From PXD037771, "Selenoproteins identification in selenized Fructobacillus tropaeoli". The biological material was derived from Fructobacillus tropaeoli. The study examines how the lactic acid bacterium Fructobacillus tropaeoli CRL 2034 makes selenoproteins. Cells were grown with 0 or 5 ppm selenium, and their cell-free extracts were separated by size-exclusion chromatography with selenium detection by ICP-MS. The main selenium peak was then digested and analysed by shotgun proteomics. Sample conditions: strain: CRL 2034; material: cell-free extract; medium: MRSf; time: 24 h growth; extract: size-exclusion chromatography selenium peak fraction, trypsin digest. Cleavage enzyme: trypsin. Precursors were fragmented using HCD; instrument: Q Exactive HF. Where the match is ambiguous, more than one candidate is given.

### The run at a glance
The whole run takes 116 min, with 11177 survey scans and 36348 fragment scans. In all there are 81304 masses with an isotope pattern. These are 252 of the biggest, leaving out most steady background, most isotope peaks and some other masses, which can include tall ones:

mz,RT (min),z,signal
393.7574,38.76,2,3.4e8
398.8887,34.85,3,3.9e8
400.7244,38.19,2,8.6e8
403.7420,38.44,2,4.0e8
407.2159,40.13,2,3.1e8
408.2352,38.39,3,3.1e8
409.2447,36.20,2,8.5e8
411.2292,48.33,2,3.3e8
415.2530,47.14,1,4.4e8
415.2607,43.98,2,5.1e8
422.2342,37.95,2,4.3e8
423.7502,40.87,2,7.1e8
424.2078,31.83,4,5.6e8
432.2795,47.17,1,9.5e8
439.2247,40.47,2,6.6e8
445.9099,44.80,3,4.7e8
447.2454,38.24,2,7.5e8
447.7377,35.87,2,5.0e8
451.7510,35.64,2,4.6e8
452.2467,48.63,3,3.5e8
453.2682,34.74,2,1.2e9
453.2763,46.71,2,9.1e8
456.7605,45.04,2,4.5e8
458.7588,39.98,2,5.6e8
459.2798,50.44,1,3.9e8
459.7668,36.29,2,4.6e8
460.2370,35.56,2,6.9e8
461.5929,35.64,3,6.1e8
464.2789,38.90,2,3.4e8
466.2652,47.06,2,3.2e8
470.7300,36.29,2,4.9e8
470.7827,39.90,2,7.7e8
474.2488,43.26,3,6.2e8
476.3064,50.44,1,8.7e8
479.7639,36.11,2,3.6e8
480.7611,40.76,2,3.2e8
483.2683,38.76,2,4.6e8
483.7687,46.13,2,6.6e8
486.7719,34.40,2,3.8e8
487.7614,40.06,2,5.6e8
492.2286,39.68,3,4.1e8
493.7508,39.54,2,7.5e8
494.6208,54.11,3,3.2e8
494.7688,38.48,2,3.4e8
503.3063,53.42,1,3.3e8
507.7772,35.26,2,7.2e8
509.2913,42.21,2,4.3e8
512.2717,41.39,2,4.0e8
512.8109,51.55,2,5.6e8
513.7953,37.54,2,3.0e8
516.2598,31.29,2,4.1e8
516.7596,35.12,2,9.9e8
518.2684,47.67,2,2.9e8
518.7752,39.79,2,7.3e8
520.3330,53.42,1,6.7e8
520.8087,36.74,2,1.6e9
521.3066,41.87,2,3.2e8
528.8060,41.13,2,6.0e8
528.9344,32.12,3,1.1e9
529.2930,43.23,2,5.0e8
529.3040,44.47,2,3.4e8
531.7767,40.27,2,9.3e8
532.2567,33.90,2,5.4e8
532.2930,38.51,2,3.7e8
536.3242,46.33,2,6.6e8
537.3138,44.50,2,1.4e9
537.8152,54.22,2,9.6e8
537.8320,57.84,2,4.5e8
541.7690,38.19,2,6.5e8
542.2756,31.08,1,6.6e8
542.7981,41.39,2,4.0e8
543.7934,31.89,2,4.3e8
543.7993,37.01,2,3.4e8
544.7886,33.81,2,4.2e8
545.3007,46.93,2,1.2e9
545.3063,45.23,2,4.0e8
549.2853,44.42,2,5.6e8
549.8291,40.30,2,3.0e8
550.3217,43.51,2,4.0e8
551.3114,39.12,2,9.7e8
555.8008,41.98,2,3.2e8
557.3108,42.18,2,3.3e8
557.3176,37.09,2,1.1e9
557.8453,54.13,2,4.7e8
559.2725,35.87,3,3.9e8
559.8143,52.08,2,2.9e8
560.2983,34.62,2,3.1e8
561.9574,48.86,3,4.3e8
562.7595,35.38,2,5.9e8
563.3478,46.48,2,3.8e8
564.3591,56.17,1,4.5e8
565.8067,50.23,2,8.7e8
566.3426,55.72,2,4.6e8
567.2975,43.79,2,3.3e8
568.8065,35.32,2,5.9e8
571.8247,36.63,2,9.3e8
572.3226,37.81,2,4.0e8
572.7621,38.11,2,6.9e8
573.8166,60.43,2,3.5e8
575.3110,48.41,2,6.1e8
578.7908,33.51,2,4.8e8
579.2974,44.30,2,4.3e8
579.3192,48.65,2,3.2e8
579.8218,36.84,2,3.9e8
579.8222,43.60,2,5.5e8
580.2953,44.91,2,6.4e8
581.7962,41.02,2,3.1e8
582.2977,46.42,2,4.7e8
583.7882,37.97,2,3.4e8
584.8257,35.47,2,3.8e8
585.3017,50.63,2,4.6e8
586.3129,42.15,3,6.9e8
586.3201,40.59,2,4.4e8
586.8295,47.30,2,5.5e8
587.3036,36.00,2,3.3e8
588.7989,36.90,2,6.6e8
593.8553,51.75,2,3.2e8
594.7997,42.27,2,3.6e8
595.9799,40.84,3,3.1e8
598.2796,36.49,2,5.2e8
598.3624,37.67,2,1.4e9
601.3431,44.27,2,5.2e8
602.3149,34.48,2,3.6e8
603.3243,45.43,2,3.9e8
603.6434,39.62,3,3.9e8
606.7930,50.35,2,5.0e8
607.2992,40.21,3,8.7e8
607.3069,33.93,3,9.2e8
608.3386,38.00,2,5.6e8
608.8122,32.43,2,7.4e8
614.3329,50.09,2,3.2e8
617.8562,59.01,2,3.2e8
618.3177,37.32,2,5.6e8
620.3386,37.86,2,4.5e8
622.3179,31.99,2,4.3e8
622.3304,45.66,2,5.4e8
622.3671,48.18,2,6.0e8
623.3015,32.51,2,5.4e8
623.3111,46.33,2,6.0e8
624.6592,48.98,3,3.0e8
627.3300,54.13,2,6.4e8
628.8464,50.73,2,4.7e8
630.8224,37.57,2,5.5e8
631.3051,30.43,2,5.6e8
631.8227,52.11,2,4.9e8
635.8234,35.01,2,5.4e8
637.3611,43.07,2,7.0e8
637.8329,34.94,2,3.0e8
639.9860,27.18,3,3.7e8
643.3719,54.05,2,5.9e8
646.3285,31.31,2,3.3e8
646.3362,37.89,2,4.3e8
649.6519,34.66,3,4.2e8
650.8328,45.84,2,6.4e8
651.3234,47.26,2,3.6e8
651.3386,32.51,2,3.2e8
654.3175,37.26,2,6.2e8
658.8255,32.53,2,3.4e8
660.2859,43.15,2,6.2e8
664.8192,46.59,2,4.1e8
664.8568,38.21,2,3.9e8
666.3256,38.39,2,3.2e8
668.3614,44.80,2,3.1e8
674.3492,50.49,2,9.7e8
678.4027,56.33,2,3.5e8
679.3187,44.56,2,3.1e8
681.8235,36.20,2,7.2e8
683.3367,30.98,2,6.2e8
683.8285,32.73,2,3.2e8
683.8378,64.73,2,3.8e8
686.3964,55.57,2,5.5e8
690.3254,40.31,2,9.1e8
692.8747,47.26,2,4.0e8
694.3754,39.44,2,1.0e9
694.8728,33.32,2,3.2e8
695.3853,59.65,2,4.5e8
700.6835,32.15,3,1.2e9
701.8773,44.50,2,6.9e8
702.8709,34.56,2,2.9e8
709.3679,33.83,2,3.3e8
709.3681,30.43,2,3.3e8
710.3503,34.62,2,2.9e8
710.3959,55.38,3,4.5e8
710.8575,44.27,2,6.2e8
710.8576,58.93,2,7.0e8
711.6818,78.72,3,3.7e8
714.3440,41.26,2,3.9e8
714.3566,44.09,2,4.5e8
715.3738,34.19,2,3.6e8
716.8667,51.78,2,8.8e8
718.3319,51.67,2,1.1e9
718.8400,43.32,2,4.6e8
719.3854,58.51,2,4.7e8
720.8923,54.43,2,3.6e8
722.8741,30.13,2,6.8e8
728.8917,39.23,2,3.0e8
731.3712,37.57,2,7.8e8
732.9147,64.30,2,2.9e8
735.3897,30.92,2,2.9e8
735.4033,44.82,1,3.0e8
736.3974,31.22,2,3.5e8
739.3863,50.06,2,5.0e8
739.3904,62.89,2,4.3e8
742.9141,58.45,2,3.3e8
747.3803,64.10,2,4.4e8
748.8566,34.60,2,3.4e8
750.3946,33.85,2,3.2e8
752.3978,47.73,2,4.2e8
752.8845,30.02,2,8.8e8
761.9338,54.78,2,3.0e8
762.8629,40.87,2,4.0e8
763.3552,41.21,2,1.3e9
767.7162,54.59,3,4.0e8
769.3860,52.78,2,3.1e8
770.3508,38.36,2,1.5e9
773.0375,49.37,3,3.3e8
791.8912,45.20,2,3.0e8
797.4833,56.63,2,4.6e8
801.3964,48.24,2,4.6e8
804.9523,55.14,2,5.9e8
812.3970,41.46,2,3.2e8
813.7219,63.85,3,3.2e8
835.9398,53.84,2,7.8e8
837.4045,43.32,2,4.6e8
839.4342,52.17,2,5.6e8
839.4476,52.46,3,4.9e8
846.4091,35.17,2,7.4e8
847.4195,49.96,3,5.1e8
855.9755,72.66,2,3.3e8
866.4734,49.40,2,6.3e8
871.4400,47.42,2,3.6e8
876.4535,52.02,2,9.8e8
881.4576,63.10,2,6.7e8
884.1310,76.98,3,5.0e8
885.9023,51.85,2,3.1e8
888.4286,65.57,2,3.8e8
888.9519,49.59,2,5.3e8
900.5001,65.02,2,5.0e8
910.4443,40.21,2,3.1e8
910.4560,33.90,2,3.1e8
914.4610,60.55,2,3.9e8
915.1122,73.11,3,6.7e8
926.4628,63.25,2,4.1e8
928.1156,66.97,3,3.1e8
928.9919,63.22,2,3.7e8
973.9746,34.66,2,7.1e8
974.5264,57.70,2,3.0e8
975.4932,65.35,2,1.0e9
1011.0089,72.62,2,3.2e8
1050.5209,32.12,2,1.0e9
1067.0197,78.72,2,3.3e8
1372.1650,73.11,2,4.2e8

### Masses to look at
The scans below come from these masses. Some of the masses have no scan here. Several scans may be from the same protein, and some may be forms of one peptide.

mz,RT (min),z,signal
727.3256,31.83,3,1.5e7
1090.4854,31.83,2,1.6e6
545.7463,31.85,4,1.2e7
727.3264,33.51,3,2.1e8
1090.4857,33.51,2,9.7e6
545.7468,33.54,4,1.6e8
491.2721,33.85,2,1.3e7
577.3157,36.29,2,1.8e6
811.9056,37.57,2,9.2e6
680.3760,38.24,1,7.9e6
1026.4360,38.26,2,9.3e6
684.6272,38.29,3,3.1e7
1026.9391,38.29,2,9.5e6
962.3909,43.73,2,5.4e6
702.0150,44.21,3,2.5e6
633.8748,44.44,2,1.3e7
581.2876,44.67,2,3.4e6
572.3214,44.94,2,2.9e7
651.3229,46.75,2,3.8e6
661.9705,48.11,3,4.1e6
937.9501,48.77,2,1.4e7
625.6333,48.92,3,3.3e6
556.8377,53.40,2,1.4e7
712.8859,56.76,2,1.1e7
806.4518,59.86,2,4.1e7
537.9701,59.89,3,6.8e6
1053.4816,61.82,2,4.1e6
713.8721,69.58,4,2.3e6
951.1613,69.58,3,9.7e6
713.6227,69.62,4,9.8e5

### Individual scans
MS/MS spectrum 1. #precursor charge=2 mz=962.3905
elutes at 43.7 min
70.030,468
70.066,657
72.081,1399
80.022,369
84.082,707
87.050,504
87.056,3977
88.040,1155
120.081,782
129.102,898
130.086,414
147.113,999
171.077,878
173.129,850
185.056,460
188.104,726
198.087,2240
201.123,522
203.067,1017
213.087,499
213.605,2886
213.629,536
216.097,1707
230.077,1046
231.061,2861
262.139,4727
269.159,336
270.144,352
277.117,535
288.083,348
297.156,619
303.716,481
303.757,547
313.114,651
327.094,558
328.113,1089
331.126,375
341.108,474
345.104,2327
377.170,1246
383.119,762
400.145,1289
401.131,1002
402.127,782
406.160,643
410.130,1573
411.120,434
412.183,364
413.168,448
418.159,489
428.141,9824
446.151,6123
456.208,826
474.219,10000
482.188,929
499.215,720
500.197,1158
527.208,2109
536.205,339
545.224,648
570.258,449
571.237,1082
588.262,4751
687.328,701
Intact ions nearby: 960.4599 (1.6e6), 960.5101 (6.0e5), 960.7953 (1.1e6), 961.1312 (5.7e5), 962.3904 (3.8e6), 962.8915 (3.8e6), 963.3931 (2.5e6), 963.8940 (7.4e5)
Top candidate: DDNTVDGDFEEVNPDDK
Probability: 0.99
What each peak is: Imm-P at 70.066, Imm-V at 72.081, Imm-K-NH3 at 84.082, Imm-N at 87.056, a1 at 88.040, Imm-F at 120.081, y1-H2O at 129.102, y1-NH3 at 130.086, y1 at 147.113, int TV-CO at 173.129, int NT-CO at 188.104, int NT-H2O at 198.087, int TV at 201.123, a2 at 203.067, int PD at 213.087, int NT at 216.097, int DN at 230.077, b2 at 231.061, y2 at 262.139, int FE at 277.117, int DGD at 288.083, int DNT-H2O at 313.114, b3-H2O at 327.094, int PDD at 328.113, int DNT at 331.126, b3 at 345.104, y3 at 377.170, int FEE at 406.160, a4 at 418.159, b4-H2O at 428.141, b4 at 446.151, y4-H2O at 456.208, y4 at 474.219, b5-H2O at 527.208, b5 at 545.224, y5-NH3 at 571.237, y5 at 588.262, y6 at 687.328

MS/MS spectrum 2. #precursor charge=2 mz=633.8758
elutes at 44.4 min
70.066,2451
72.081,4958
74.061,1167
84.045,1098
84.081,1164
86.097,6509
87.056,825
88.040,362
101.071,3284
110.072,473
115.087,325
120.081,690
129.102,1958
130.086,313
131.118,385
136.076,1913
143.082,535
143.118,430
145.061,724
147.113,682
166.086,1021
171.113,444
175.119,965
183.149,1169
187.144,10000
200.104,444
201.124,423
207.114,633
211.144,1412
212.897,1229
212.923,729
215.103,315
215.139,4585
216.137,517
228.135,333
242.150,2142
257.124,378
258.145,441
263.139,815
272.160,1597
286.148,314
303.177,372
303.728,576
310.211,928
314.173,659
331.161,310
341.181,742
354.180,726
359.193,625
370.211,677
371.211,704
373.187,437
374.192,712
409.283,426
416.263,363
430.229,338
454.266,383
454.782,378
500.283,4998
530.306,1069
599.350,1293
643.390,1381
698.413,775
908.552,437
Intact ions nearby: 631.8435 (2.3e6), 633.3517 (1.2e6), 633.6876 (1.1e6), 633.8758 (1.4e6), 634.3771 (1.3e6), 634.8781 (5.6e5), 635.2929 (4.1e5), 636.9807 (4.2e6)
Top candidate: TLGSPLVVPAGQK
Probability: 0.99
What each peak is: Imm-P at 70.066, Imm-V at 72.081, a1 at 74.061, Imm-Q-NH3 at 84.045, Imm-K-NH3 at 84.081, Imm-L/I at 86.097, Imm-Q at 101.071, y1-H2O at 129.102, y1-NH3 at 130.086, int LG-CO at 143.118, int GS at 145.061, y1 at 147.113, int LG at 171.113, int PL-CO at 183.149, a2 at 187.144, int PL at 211.144, b2 at 215.139, int AGQ at 257.124, y2-NH3 at 258.145, b3 at 272.160, int PLV at 310.211, b4-H2O at 341.181, b4 at 359.193, int PLVV at 409.283, y9^2 at 454.782, y5 at 500.283, y6 at 599.350, y7 at 698.413, y9 at 908.552
Probable second peptide in the scan: SKDVVVAAQNSGVLNIQR, 3+, precursor 633.35. Ions: y1 at 175.119, y2 at 303.177, b3 at 331.161, y3 at 416.263, b4 at 430.229, y4 at 530.306, y5 at 643.390

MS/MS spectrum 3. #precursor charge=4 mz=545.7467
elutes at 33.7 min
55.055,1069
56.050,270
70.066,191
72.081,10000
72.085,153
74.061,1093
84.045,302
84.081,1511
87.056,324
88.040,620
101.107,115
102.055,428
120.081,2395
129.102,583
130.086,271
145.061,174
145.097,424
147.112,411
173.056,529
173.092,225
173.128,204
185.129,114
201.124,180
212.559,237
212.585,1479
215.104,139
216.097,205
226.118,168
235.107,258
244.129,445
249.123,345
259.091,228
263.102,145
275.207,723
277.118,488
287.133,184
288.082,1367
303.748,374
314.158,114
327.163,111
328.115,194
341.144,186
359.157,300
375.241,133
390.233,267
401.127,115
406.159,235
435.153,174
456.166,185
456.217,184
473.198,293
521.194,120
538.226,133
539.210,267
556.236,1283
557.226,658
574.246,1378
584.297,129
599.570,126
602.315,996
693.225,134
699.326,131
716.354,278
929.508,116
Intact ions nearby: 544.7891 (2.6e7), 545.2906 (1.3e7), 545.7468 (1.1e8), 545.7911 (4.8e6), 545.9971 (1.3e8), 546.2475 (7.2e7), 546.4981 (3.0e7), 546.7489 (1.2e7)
Top candidate: KDDNTVDGDFEEVNPDDKK
Probability: 0.99
What each peak is: Imm-P at 70.066, Imm-V at 72.081, y1^2 at 74.061, Imm-E-H2O at 84.045, Imm-K-NH3 at 84.081, Imm-N at 87.056, Imm-D at 88.040, a1 at 101.107, Imm-E at 102.055, Imm-F at 120.081, y1-H2O at 129.102, y1-NH3 at 130.086, int DG-CO at 145.061, y1 at 147.112, int DG at 173.056, int TV-CO at 173.128, int TV at 201.124, int VD at 215.104, int NT at 216.097, b2-H2O at 226.118, int DF-CO at 235.107, b2 at 244.129, int FE-CO at 249.123, int EE at 259.091, int DF at 263.102, y2 at 275.207, int FE at 277.118, int DGD at 288.082, int PDD at 328.115, b3-H2O at 341.144, b3 at 359.157, y3 at 390.233, int FEE at 406.159, int DGDF at 435.153, b4-NH3 at 456.166, b4 at 473.198, b5-H2O at 556.236, b5-NH3 at 557.226, b5 at 574.246, y5-H2O at 584.297, y5 at 602.315, y6-NH3 at 699.326, y6 at 716.354

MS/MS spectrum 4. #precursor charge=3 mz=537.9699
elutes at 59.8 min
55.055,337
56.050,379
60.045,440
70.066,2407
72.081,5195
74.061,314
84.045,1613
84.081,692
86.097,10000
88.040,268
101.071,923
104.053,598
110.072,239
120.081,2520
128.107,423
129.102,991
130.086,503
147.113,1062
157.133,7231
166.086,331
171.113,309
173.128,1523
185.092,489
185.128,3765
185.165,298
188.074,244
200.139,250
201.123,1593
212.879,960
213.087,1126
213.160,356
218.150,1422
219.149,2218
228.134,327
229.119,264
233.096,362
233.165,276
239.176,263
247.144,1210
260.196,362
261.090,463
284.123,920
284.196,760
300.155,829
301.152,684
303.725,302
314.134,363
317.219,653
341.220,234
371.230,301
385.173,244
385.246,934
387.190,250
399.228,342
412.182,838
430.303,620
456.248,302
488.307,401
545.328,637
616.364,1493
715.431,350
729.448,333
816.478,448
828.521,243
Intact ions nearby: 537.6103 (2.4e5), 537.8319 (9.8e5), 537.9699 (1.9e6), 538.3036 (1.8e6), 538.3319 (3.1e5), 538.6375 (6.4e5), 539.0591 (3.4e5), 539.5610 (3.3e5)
Top candidate: AIVTPDAQSLADLVAK
Probability: 0.99
What each peak is: Imm-S at 60.045, Imm-P at 70.066, Imm-V at 72.081, y1^2 at 74.061, Imm-Q-NH3 at 84.045, Imm-K-NH3 at 84.081, Imm-L/I at 86.097, Imm-D at 88.040, Imm-Q at 101.071, y1-H2O at 129.102, y1-NH3 at 130.086, y1 at 147.113, a2 at 157.133, int VA at 171.113, int PD-CO at 185.092, b2 at 185.128, int IV-CO at 185.165, y2-H2O at 200.139, y2-NH3 at 201.123, int PD at 213.087, int IV at 213.160, y2 at 218.150, int DL at 229.119, int PDA at 284.123, b3 at 284.196, int LAD at 300.155, int TPD at 314.134, y3 at 317.219, int TPDA at 385.173, b4 at 385.246, int SLAD at 387.190, int PDAQ at 412.182, y4 at 430.303, y5 at 545.328, y6 at 616.364, y7 at 729.448, y8 at 816.478

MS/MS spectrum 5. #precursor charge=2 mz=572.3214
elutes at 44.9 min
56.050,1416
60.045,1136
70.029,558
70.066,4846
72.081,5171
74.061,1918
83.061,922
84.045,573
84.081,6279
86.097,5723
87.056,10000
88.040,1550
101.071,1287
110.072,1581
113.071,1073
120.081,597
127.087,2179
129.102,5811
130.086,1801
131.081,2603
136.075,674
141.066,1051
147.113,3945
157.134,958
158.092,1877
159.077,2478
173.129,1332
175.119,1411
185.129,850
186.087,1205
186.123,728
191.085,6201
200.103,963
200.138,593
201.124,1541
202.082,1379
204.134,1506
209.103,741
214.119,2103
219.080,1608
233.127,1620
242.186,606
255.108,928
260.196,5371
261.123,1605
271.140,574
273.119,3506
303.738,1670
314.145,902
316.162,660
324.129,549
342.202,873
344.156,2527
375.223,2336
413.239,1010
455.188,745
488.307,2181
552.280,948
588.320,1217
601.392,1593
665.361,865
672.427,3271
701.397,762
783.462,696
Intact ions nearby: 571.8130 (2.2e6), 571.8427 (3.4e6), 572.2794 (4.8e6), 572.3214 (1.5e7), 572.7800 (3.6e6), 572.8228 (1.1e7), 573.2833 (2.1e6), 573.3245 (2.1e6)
Top candidate: ASNAQAILDLK
Probability: 0.99
What each peak is: Imm-S at 60.045, Imm-Q-NH3 at 84.045, Imm-K-NH3 at 84.081, Imm-L/I at 86.097, Imm-N at 87.056, Imm-D at 88.040, Imm-Q at 101.071, y1-H2O at 129.102, y1-NH3 at 130.086, a2 at 131.081, b2-H2O at 141.066, y1 at 147.113, b2 at 159.077, y2-H2O at 242.186, b3-H2O at 255.108, y2 at 260.196, int AQA at 271.140, b3 at 273.119, int NAQ at 314.145, a4 at 316.162, int ILD at 342.202, b4 at 344.156, y3 at 375.223, int AILD at 413.239, b5-NH3 at 455.188, y4 at 488.307, y5 at 601.392, y6 at 672.427, y7-NH3 at 783.462

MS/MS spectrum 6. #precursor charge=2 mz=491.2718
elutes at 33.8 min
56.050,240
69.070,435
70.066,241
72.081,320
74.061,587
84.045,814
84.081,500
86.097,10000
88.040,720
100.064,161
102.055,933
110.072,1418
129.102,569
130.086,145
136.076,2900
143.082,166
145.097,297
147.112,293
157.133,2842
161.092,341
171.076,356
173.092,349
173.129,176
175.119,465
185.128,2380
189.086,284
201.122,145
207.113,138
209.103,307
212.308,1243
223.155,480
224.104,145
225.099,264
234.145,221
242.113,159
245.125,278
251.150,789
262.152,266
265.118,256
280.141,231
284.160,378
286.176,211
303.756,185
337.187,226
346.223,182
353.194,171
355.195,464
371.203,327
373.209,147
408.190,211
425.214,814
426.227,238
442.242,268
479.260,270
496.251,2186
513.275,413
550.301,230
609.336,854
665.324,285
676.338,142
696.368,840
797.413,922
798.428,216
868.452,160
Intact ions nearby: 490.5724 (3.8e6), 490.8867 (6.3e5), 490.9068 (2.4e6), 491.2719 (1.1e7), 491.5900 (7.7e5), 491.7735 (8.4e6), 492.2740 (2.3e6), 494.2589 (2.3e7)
Top candidate: IATSIAYSR
Probability: 0.99
What each peak is: Imm-T at 74.061, Imm-L/I at 86.097, Imm-Y at 136.076, int AT-CO at 145.097, a2 at 157.133, int TS-CO at 161.092, int TS-H2O at 171.076, int AT at 173.092, int SI-CO at 173.129, y1 at 175.119, b2 at 185.128, int TS at 189.086, int SI at 201.122, y2-NH3 at 245.125, y2 at 262.152, b3 at 286.176, b4-H2O at 355.195, b4 at 373.209, y3-NH3 at 408.190, y3 at 425.214, y4 at 496.251, y5 at 609.336, y6 at 696.368, y7 at 797.413, y8 at 868.452

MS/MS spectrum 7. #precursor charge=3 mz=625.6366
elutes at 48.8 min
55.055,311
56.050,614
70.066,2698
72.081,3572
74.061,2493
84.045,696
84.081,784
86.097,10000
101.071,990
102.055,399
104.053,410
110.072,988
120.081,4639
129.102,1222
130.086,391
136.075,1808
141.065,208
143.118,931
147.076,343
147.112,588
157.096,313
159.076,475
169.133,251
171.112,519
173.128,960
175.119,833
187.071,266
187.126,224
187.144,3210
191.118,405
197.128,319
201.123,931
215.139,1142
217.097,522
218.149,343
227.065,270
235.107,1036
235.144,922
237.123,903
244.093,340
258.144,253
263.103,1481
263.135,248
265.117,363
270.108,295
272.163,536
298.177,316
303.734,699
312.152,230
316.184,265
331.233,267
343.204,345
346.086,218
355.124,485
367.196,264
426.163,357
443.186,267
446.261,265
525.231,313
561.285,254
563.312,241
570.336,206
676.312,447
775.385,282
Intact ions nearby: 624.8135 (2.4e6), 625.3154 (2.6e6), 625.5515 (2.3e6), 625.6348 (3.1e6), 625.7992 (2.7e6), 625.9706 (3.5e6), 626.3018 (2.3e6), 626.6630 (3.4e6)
Top candidate: QDQAVDATLTGVDDDLAK
Probability: 0.99
What each peak is: Imm-V at 72.081, y1^2 at 74.061, Imm-Q-NH3 at 84.045, Imm-K-NH3 at 84.081, Imm-L/I at 86.097, a1 at 101.071, y1-H2O at 129.102, y1-NH3 at 130.086, y1 at 147.112, y2-NH3 at 201.123, y2 at 218.149, b2-NH3 at 227.065, b2 at 244.093, int TGV at 258.144, int TLT-H2O at 298.177, int TLT at 316.184, y3 at 331.233, int DDD at 346.086, b3-NH3 at 355.124, b4-NH3 at 426.163, b4 at 443.186, y4 at 446.261, b5-NH3 at 525.231, y5 at 561.285, y6 at 676.312, y7 at 775.385

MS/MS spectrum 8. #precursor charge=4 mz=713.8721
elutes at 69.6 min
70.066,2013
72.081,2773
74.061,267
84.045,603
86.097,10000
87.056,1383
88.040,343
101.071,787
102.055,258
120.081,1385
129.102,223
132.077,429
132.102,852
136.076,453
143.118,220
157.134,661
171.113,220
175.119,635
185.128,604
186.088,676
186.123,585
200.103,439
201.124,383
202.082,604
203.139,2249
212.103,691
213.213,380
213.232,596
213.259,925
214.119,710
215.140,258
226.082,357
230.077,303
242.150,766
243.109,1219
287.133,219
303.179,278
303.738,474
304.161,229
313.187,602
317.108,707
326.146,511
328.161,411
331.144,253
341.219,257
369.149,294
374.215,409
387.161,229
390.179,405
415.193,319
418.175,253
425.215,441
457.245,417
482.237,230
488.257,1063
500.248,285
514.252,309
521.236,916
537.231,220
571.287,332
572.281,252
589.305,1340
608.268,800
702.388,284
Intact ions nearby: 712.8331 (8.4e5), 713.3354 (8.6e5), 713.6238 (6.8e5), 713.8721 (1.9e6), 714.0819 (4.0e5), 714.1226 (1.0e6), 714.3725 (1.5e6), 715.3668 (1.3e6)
Top candidate: ANNSLAITANQVLQAISNDPNLTNAQR picked at isotope +1
Probability: 0.85
Competing matches: other [0.15]
What each peak is: Imm-P at 70.066, Imm-V at 72.081, Imm-T at 74.061, Imm-Q-NH3 at 84.045, Imm-L/I at 86.097, Imm-N at 87.056, Imm-D at 88.040, Imm-Q at 101.071, int LA-CO at 157.134, y1 at 175.119, int LA at 185.128, b2 at 186.088, int QA at 200.103, int SL at 201.124, int NS at 202.082, int PN at 212.103, int IT at 215.140, int ND at 230.077, int LQ at 242.150, int NQ at 243.109, int TAN at 287.133, y2 at 303.179, int LQA at 313.187, int SND at 317.108, int QVL at 341.219, b4-H2O at 369.149, y3 at 374.215, b4 at 387.161, int TANQ at 415.193, y8^2 at 457.245, b5-H2O at 482.237, y4 at 488.257, b5 at 500.248, b6 at 571.287, y5-NH3 at 572.281, y5 at 589.305, y6 at 702.388

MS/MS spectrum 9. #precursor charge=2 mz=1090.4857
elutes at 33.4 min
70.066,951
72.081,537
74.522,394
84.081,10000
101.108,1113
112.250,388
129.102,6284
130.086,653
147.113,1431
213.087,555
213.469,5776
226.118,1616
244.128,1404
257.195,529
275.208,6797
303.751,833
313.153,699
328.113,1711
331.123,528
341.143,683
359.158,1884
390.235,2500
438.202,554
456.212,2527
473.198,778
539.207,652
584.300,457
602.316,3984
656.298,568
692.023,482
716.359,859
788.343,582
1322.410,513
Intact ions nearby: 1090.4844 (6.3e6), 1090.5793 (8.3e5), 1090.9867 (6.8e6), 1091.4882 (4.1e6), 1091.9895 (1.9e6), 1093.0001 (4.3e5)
Same neutral mass as scan 3, at another charge and at about the same time. The peaks in common include scan 3's b2, b3, b4, y1, y2, y3, y5 and y6.
Top candidate: KDDNTVDGDFEEVNPDDKK
Probability: 0.99
What each peak is: Imm-P at 70.066, Imm-V at 72.081, Imm-K-NH3 at 84.081, a1 at 101.108, y1-H2O at 129.102, y1-NH3 at 130.086, y1 at 147.113, int PD at 213.087, b2-H2O at 226.118, b2 at 244.128, y2-H2O at 257.195, y2 at 275.208, int PDD at 328.113, int DNT at 331.123, b3-H2O at 341.143, b3 at 359.158, y3 at 390.235, int PDDK at 456.212, b4 at 473.198, y5-H2O at 584.300, y5 at 602.316, y6 at 716.359, b7 at 788.343

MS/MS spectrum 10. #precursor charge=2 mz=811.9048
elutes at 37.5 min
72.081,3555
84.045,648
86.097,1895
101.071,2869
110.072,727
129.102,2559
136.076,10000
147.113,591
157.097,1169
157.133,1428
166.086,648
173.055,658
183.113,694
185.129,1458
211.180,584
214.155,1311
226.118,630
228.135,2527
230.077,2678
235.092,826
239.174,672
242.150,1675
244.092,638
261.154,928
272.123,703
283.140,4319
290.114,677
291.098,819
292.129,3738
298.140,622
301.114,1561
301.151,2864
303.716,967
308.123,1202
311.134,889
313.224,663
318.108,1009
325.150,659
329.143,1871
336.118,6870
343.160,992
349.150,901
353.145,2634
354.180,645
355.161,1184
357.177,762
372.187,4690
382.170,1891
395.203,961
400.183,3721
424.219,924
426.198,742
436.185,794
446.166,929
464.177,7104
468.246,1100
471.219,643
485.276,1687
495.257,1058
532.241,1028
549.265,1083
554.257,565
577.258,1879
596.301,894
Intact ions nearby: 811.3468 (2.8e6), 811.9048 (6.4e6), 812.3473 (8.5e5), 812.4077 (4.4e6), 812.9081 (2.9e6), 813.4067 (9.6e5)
Top candidate: GDGVAIATPTGSTAYNK
Probability: 0.99
What each peak is: Imm-V at 72.081, Imm-L/I at 86.097, y1-H2O at 129.102, Imm-Y at 136.076, y1 at 147.113, b2 at 173.055, int GVA at 228.135, b3 at 230.077, y2 at 261.154, int DGV at 272.123, a4 at 301.151, b4-H2O at 311.134, b4 at 329.143, int DGVA at 343.160, int AYN at 349.150, int TPTG at 357.177, a5 at 372.187, b5-H2O at 382.170, b5 at 400.183, y3 at 424.219, y4 at 495.257, y5 at 596.301

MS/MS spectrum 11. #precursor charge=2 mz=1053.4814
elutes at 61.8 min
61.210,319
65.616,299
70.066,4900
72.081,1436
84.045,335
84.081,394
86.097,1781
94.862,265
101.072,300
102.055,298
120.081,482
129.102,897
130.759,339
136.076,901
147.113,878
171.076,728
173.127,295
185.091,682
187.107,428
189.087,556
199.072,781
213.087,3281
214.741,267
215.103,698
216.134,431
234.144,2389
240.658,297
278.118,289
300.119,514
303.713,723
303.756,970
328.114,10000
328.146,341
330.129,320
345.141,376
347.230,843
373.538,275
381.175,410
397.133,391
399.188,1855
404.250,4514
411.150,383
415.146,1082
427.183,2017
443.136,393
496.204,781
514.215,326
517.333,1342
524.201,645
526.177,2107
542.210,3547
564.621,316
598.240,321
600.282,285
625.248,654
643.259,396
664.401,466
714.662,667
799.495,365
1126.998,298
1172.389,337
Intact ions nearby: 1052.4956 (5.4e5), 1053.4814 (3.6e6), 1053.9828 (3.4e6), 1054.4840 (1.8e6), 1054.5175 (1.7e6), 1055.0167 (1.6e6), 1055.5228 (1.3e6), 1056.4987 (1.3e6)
Top candidate: ESPDDVDVYDGYSFIGLSK
Probability: 0.90
What each peak is: Imm-P at 70.066, Imm-V at 72.081, Imm-E-H2O at 84.045, Imm-K-NH3 at 84.081, Imm-L/I at 86.097, a1 at 102.055, Imm-F at 120.081, y1-H2O at 129.102, Imm-Y at 136.076, y1 at 147.113, int SP at 185.091, int DV-CO at 187.107, a2 at 189.087, b2-H2O at 199.072, int PD at 213.087, int DV at 215.103, y2-H2O at 216.134, y2 at 234.144, int SPD at 300.119, int PDD at 328.114, int DDV at 330.129, y3 at 347.230, y4 at 404.250, b4-H2O at 411.150, int SPDD at 415.146, int PDDV at 427.183, y5 at 517.333, b5-H2O at 526.177, int PDDVD at 542.210, b6-H2O at 625.248, b6 at 643.259, y6 at 664.401

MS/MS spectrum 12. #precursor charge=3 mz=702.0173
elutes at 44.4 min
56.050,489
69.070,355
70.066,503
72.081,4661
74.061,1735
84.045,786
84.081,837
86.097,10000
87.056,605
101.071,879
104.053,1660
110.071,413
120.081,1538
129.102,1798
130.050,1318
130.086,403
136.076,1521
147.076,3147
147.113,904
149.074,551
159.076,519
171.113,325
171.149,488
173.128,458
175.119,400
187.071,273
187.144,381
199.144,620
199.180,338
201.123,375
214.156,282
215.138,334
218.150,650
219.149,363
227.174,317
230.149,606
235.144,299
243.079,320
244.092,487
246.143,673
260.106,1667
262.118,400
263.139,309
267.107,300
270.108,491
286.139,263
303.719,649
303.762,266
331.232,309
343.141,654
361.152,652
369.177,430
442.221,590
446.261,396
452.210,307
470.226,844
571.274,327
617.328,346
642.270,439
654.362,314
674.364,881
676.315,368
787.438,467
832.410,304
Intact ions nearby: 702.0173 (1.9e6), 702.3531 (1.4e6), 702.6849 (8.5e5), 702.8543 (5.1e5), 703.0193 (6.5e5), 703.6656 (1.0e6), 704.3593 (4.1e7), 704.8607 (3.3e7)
Relative to scan 7, this peptide measures about 229.14 Da heavier. The peaks in common include that scan's y1, y1^2, y2, y3, y4 and y6.
Top candidate: TKQDQAVDATLTGVDDDLAK
Probability: 0.90
What each peak is: Imm-V at 72.081, y1^2 at 74.061, Imm-Q-NH3 at 84.045, Imm-K-NH3 at 84.081, Imm-L/I at 86.097, Imm-Q at 101.071, y1-H2O at 129.102, y1-NH3 at 130.086, y1 at 147.113, y2-NH3 at 201.123, y2 at 218.150, b2 at 230.149, int AVD at 286.139, y3 at 331.232, y4 at 446.261, b9-H2O^2 at 470.226, y6 at 676.315, y8 at 832.410

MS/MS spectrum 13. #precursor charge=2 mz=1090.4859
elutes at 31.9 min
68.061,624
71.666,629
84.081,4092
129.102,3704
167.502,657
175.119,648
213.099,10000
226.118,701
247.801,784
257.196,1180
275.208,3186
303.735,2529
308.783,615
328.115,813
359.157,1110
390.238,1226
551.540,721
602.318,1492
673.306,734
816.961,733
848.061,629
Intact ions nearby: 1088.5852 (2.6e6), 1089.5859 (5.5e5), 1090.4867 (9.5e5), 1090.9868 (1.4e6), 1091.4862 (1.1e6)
Same precursor as scan 9, but 2 min earlier. The peaks in common include that scan's b3, y2, y3 and y5.
Top candidate: KDDNTVDGDFEEVNPDDKK
Probability: 0.90
What each peak is: Imm-K-NH3 at 84.081, y1-H2O at 129.102, b2-H2O at 226.118, y2-H2O at 257.196, y2 at 275.208, int PDD at 328.115, b3 at 359.157, y3 at 390.238, y5 at 602.318, b6 at 673.306

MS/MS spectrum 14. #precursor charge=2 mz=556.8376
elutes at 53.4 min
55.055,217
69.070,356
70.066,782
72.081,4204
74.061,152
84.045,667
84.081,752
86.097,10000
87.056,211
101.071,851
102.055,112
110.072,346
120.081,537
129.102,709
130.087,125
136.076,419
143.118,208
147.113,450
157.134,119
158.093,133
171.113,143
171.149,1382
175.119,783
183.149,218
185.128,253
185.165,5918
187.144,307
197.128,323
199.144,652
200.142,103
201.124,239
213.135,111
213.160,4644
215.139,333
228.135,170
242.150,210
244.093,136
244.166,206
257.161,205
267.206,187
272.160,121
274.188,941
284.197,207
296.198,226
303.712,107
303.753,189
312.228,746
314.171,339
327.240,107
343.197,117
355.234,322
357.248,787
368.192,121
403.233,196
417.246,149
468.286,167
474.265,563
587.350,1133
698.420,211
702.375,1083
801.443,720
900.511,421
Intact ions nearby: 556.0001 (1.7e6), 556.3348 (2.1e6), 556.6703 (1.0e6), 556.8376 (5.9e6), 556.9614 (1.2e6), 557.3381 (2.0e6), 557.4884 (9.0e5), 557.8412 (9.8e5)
Top candidate: IVVVDLAEVR
Probability: 0.99
What each peak is: Imm-V at 72.081, Imm-E-H2O at 84.045, Imm-L/I at 86.097, Imm-E at 102.055, int LA-CO at 157.134, y1-NH3 at 158.093, int VV-CO at 171.149, y1 at 175.119, int LA at 185.128, a2 at 185.165, int VV at 199.144, b2 at 213.160, y2-NH3 at 257.161, y2 at 274.188, b3 at 312.228, int VVD at 314.171, y3 at 403.233, y4 at 474.265, y5 at 587.350, y6 at 702.375, y7 at 801.443, y8 at 900.511

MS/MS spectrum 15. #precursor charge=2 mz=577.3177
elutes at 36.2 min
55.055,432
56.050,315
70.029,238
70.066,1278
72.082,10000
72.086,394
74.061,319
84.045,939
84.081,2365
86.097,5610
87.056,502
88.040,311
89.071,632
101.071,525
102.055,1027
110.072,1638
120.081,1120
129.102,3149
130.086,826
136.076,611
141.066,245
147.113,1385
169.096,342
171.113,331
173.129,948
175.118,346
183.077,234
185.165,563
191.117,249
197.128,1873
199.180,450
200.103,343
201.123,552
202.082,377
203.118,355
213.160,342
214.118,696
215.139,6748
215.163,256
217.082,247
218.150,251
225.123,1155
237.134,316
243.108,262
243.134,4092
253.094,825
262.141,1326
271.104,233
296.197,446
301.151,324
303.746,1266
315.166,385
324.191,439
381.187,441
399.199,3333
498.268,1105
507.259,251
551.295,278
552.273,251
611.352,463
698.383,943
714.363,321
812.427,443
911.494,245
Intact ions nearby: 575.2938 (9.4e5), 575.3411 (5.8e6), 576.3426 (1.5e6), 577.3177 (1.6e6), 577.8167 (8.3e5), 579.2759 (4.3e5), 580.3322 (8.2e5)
Top candidate: ELVNSLVHDK
Probability: 0.90
What each peak is: Imm-V at 72.082, Imm-E-H2O at 84.045, Imm-K-NH3 at 84.081, Imm-L/I at 86.097, Imm-N at 87.056, Imm-D at 88.040, a1 at 102.055, Imm-H at 110.072, y1-H2O at 129.102, y1-NH3 at 130.086, y1 at 147.113, int SL-CO at 173.129, int LV-CO at 185.165, int SL at 201.123, int NS at 202.082, int LV at 213.160, int VN at 214.118, a2 at 215.139, b2-H2O at 225.123, int VH at 237.134, b2 at 243.134, int HD at 253.094, y2 at 262.141, int VNS at 301.151, int NSL at 315.166, b3-H2O at 324.191, y3-H2O at 381.187, y3 at 399.199, y4 at 498.268, y5 at 611.352, y6 at 698.383, y7 at 812.427, y8 at 911.494

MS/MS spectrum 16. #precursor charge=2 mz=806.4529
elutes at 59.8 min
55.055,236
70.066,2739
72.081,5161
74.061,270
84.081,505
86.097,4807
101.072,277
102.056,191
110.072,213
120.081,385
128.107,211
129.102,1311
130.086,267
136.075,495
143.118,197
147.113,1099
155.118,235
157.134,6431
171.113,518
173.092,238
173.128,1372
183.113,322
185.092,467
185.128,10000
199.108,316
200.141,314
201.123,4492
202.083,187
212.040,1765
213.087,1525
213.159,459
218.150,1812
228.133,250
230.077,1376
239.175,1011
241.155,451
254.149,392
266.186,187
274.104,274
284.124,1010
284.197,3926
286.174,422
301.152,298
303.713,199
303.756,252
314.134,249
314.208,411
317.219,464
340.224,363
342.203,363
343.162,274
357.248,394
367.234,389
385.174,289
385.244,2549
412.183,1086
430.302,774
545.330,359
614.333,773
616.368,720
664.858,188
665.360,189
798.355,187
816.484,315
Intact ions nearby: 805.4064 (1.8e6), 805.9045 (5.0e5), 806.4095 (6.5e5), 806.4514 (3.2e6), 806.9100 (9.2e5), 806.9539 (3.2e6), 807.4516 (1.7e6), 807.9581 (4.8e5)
The same neutral mass as scan 4, at another charge and at about the same time. Shared peaks include that scan's b4, y1, y2, y3, y4, y5, y6 and y8.
Top candidate: AIVTPDAQSLADLVAK
Probability: 0.99
What each peak is: Imm-P at 70.066, Imm-V at 72.081, Imm-T at 74.061, Imm-K-NH3 at 84.081, Imm-L/I at 86.097, Imm-Q at 101.072, y1-H2O at 129.102, y1-NH3 at 130.086, int VA-CO at 143.118, y1 at 147.113, a2 at 157.134, int VA at 171.113, int PD-CO at 185.092, b2 at 185.128, int TP at 199.108, y2-H2O at 200.141, y2-NH3 at 201.123, int PD at 213.087, int IV at 213.159, y2 at 218.150, b3-H2O at 266.186, int PDA at 284.124, b3 at 284.197, int TPD at 314.134, int IVT at 314.208, y3 at 317.219, a4 at 357.248, b4-H2O at 367.234, int TPDA at 385.174, b4 at 385.244, int PDAQ at 412.183, y4 at 430.302, y5 at 545.330, y12^2 at 614.333, y6 at 616.368, y13^2 at 664.858, y13^2+i at 665.360, y8 at 816.484

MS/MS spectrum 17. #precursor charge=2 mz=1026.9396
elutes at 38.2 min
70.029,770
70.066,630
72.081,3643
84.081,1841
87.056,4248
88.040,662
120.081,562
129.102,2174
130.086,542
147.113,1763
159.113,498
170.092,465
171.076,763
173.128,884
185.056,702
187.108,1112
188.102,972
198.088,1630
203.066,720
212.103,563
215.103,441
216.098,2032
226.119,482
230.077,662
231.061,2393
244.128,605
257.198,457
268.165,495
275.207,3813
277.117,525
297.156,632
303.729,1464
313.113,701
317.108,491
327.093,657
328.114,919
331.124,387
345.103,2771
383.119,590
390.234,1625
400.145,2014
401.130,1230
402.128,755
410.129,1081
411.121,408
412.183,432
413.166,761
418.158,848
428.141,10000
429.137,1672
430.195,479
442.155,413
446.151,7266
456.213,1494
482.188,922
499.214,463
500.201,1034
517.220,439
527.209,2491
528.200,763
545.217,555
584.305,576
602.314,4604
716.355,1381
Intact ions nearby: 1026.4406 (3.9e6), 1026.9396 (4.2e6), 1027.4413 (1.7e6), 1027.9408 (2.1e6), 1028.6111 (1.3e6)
Top candidate: DDNTVDGDFEEVNPDDKK picked at isotope +1
Probability: 0.99
What each peak is: Imm-P at 70.066, Imm-V at 72.081, Imm-K-NH3 at 84.081, Imm-N at 87.056, a1 at 88.040, Imm-F at 120.081, y1-H2O at 129.102, y1-NH3 at 130.086, y1 at 147.113, int VD-CO at 187.108, int NT-CO at 188.102, int NT-H2O at 198.088, a2 at 203.066, int NP at 212.103, int VD at 215.103, int NT at 216.098, int DN at 230.077, b2 at 231.061, int DK at 244.128, y2-H2O at 257.198, y2 at 275.207, int FE at 277.117, int DNT-H2O at 313.113, a3 at 317.108, b3-H2O at 327.093, int PDD at 328.114, int DNT at 331.124, b3 at 345.103, y3 at 390.234, a4 at 418.158, b4-H2O at 428.141, int DNTV at 430.195, int NPDD at 442.155, b4 at 446.151, b5-H2O at 527.209, b5 at 545.217, y5-H2O at 584.305, y5 at 602.314, y6 at 716.355

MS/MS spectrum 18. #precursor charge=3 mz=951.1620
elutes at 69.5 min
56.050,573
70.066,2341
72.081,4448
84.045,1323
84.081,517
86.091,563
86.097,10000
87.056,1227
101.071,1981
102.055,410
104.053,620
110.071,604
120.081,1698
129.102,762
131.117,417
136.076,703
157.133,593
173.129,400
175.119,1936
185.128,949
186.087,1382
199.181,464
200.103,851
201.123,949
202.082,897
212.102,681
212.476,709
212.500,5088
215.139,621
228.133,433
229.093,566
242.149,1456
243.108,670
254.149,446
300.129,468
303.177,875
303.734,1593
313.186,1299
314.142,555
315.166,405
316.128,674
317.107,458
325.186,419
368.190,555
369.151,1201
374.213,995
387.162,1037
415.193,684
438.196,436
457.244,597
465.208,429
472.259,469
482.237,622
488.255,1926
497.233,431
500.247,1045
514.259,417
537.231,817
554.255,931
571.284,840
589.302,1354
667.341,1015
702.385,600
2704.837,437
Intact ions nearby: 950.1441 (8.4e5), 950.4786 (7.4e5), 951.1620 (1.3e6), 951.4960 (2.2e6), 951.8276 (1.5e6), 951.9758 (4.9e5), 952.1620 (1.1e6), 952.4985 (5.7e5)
Top candidate: ANNSLAITANQVLQAISNDPNLTNAQR
Probability: 0.90
What each peak is: Imm-P at 70.066, Imm-V at 72.081, Imm-Q-NH3 at 84.045, Imm-L/I at 86.097, Imm-N at 87.056, Imm-Q at 101.071, int LA-CO at 157.133, int SL-CO at 173.129, y1 at 175.119, int LA at 185.128, b2 at 186.087, int QA at 200.103, int SL at 201.123, int NS at 202.082, int PN at 212.102, int IT at 215.139, int QV at 228.133, int NN at 229.093, int LQ at 242.149, int NQ at 243.108, b3 at 300.129, y2 at 303.177, int LQA at 313.186, int ANQ at 314.142, int NSL at 315.166, int SND at 317.107, int PNL at 325.186, b4-H2O at 369.151, y3 at 374.213, b4 at 387.162, int TANQ at 415.193, y8^2 at 457.244, b5-H2O at 482.237, y4 at 488.255, b5 at 500.247, b6-NH3 at 554.255, b6 at 571.284, y5 at 589.302, b7-NH3 at 667.341, y6 at 702.385

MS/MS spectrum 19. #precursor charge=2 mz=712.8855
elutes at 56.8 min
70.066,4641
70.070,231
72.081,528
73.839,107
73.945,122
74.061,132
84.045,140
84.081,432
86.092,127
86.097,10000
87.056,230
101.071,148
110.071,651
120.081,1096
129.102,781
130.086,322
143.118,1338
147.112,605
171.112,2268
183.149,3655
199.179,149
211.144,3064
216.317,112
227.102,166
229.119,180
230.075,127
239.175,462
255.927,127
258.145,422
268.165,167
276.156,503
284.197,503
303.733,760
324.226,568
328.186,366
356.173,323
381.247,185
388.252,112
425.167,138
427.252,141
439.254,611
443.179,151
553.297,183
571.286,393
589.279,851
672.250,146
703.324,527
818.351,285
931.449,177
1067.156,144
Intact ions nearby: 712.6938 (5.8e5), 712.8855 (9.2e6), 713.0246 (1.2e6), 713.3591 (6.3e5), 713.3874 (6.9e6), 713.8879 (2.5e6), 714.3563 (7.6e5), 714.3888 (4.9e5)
Top candidate: GLLPLIDNPSEEK
Probability: 0.99
What each peak is: Imm-P at 70.066, Imm-E-H2O at 84.045, Imm-K-NH3 at 84.081, Imm-L/I at 86.097, Imm-N at 87.056, y1-H2O at 129.102, y1-NH3 at 130.086, a2 at 143.118, y1 at 147.112, b2 at 171.112, int LP-CO at 183.149, int LP at 211.144, int ID at 229.119, int DN at 230.075, y2-H2O at 258.145, y2 at 276.156, b3 at 284.197, int LLP at 324.226, b4 at 381.247, int PLID at 439.254, int PSEE at 443.179, int PLIDN at 553.297, y10^2 at 571.286, y5 at 589.279, y6 at 703.324, y7 at 818.351, y8 at 931.449

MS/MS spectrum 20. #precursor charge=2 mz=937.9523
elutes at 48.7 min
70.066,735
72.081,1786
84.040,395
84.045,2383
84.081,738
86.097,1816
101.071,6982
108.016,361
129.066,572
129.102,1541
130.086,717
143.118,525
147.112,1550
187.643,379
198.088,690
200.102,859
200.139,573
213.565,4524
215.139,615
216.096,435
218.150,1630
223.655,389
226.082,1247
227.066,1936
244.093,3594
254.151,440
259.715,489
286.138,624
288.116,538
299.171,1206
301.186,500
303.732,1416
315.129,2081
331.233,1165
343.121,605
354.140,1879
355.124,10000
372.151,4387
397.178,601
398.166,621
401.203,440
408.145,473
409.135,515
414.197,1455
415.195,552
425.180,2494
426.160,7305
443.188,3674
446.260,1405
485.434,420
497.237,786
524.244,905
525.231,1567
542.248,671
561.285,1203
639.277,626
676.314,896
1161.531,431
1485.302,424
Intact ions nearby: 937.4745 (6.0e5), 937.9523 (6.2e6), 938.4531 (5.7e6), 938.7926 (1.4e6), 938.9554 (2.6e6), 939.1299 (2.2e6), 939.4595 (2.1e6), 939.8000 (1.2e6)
Same neutral mass as scan 7, in a different charge state and at about the same time. The peaks in common include scan 7's b2, b4, y1, y2, y3, y4, y5 and y6.
Top candidate: QDQAVDATLTGVDDDLAK
Probability: 0.99
What each peak is: Imm-V at 72.081, Imm-Q-NH3 at 84.045, Imm-K-NH3 at 84.081, Imm-L/I at 86.097, a1 at 101.071, y1-H2O at 129.102, y1-NH3 at 130.086, y1 at 147.112, int QA at 200.102, y2-H2O at 200.139, int TL at 215.139, a2 at 216.096, y2 at 218.150, b2-H2O at 226.082, b2-NH3 at 227.066, b2 at 244.093, int AVD at 286.138, int DAT at 288.116, int QAV at 299.171, int DQA at 315.129, y3 at 331.233, b3-H2O at 354.140, b3-NH3 at 355.124, b3 at 372.151, int DATL at 401.203, int DQAV at 414.197, a4 at 415.195, b4-H2O at 425.180, b4-NH3 at 426.160, b4 at 443.188, y4 at 446.260, b5-H2O at 524.244, b5-NH3 at 525.231, y5 at 561.285, b6-H2O at 639.277, y6 at 676.314

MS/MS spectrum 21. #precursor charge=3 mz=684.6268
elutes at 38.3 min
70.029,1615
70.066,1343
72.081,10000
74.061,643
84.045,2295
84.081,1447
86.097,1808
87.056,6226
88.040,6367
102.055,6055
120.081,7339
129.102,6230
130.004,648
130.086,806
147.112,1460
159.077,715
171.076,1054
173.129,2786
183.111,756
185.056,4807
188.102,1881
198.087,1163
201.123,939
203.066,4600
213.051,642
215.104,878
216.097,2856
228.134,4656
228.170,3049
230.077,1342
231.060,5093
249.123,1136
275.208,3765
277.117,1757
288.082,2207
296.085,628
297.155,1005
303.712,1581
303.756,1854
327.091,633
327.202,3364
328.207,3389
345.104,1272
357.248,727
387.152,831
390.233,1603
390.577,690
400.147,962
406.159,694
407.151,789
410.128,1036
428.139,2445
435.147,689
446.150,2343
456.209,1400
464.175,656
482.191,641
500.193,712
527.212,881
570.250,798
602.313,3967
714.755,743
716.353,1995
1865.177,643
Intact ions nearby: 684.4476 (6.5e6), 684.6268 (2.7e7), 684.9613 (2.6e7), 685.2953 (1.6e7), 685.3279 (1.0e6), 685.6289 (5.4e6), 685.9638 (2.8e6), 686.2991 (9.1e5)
Relative to scan 1, this peptide measures about 128.09 Da heavier. The peaks in common include scan 1's b2, b3, b4 and y1. Moved by the same mass: scan 1's y2 to 390.233 (y3 here), y4 to 602.313 (y5 here), y5 to 716.353 (y6 here).
Top candidate: DDNTVDGDFEEVNPDDKK
Probability: 0.90
What each peak is: Imm-P at 70.066, Imm-V at 72.081, y1^2 at 74.061, Imm-E-H2O at 84.045, Imm-K-NH3 at 84.081, Imm-N at 87.056, a1 at 88.040, Imm-E at 102.055, Imm-F at 120.081, y1-H2O at 129.102, y1-NH3 at 130.086, y1 at 147.112, int TV-CO at 173.129, int TV-H2O at 183.111, int NT-CO at 188.102, int NT-H2O at 198.087, int TV at 201.123, a2 at 203.066, b2-H2O at 213.051, int VD at 215.104, int NT at 216.097, int DN at 230.077, b2 at 231.060, int FE-CO at 249.123, y2 at 275.208, int FE at 277.117, int DGD at 288.082, b3-H2O at 327.091, b3 at 345.104, int VDGD at 387.152, y3 at 390.233, int FEE at 406.159, b4-H2O at 428.139, int DGDF at 435.147, b4 at 446.150, int PDDK at 456.209, b5-H2O at 527.212, y5 at 602.313, y6 at 716.353

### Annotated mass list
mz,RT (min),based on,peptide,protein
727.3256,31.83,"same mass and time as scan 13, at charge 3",KDDNTVDGDFEEVNPDDKK,dnaK
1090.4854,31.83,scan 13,KDDNTVDGDFEEVNPDDKK,dnaK
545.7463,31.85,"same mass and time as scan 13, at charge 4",KDDNTVDGDFEEVNPDDKK,dnaK
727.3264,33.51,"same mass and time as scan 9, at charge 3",KDDNTVDGDFEEVNPDDKK,dnaK
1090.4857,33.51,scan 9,KDDNTVDGDFEEVNPDDKK,dnaK
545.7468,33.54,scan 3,KDDNTVDGDFEEVNPDDKK,dnaK
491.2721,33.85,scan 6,IATSIAYSR,Threonine dehydrogenase or Mannitol dehydrogenase (Mdh) (A0ABM9MLT5)
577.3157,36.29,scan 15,ELVNSLVHDK,ppnK
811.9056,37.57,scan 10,GDGVAIATPTGSTAYNK,ppnK
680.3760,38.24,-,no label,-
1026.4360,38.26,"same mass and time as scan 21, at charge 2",DDNTVDGDFEEVNPDDKK,dnaK
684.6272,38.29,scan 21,DDNTVDGDFEEVNPDDKK,dnaK
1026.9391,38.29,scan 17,DDNTVDGDFEEVNPDDKK picked at isotope +1,dnaK
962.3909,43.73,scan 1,DDNTVDGDFEEVNPDDK,dnaK
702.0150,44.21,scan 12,TKQDQAVDATLTGVDDDLAK,Extracellular matrix binding protein (A0A3F3HCC6)
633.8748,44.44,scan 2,TLGSPLVVPAGQK,ppnK
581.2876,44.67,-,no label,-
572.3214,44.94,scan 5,ASNAQAILDLK,Extracellular matrix binding protein (A0A3F3HCC6)
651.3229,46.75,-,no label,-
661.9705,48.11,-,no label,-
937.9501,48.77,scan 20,QDQAVDATLTGVDDDLAK,Extracellular matrix binding protein (A0A3F3HCC6)
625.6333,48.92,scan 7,QDQAVDATLTGVDDDLAK,Extracellular matrix binding protein (A0A3F3HCC6)
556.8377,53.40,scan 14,IVVVDLAEVR,Threonine dehydrogenase or Mannitol dehydrogenase (Mdh) (A0ABM9MLT5)
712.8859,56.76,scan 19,GLLPLIDNPSEEK,Threonine dehydrogenase or Mannitol dehydrogenase (Mdh) (A0ABM9MLT5)
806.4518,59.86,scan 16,AIVTPDAQSLADLVAK,Extracellular matrix binding protein (A0A3F3HCC6)
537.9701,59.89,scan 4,AIVTPDAQSLADLVAK,Extracellular matrix binding protein (A0A3F3HCC6)
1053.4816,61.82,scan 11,ESPDDVDVYDGYSFIGLSK,Threonine dehydrogenase or Mannitol dehydrogenase (Mdh) (A0ABM9MLT5)
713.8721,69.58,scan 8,ANNSLAITANQVLQAISNDPNLTNAQR picked at isotope +1,Extracellular matrix binding protein (A0A3F3HCC6)
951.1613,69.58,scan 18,ANNSLAITANQVLQAISNDPNLTNAQR,Extracellular matrix binding protein (A0A3F3HCC6)
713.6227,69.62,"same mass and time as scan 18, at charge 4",ANNSLAITANQVLQAISNDPNLTNAQR,Extracellular matrix binding protein (A0A3F3HCC6)

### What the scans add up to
- Scans 1, 3, 9, 13, 17 and 21: 3 peptides of Chaperone protein DnaK (dnaK, A0ABN9YJH5). These scans cover residues 597-615 of its 615 residues.
- Scans 2, 10 and 15: 3 peptides of NAD kinase (ppnK, A0A3F3H060). These scans cover residues 85-94, 148-164 and 193-205 of its 269 residues.
- Scans 4, 5, 7, 8, 12, 16, 18 and 20: 5 peptides of Extracellular matrix binding protein (FTRO_0010660, A0A3F3HCC6). These scans cover residues 8-23, 153-183 and 207-233 of its 292 residues.
- Scans 6, 11, 14 and 19: 4 peptides of Threonine dehydrogenase or Mannitol dehydrogenase (Mdh) (R53137_KAKDMLNK_00045, A0ABM9MLT5). These scans cover residues 102-120, 195-204, 287-295 and 329-341 of its 350 residues.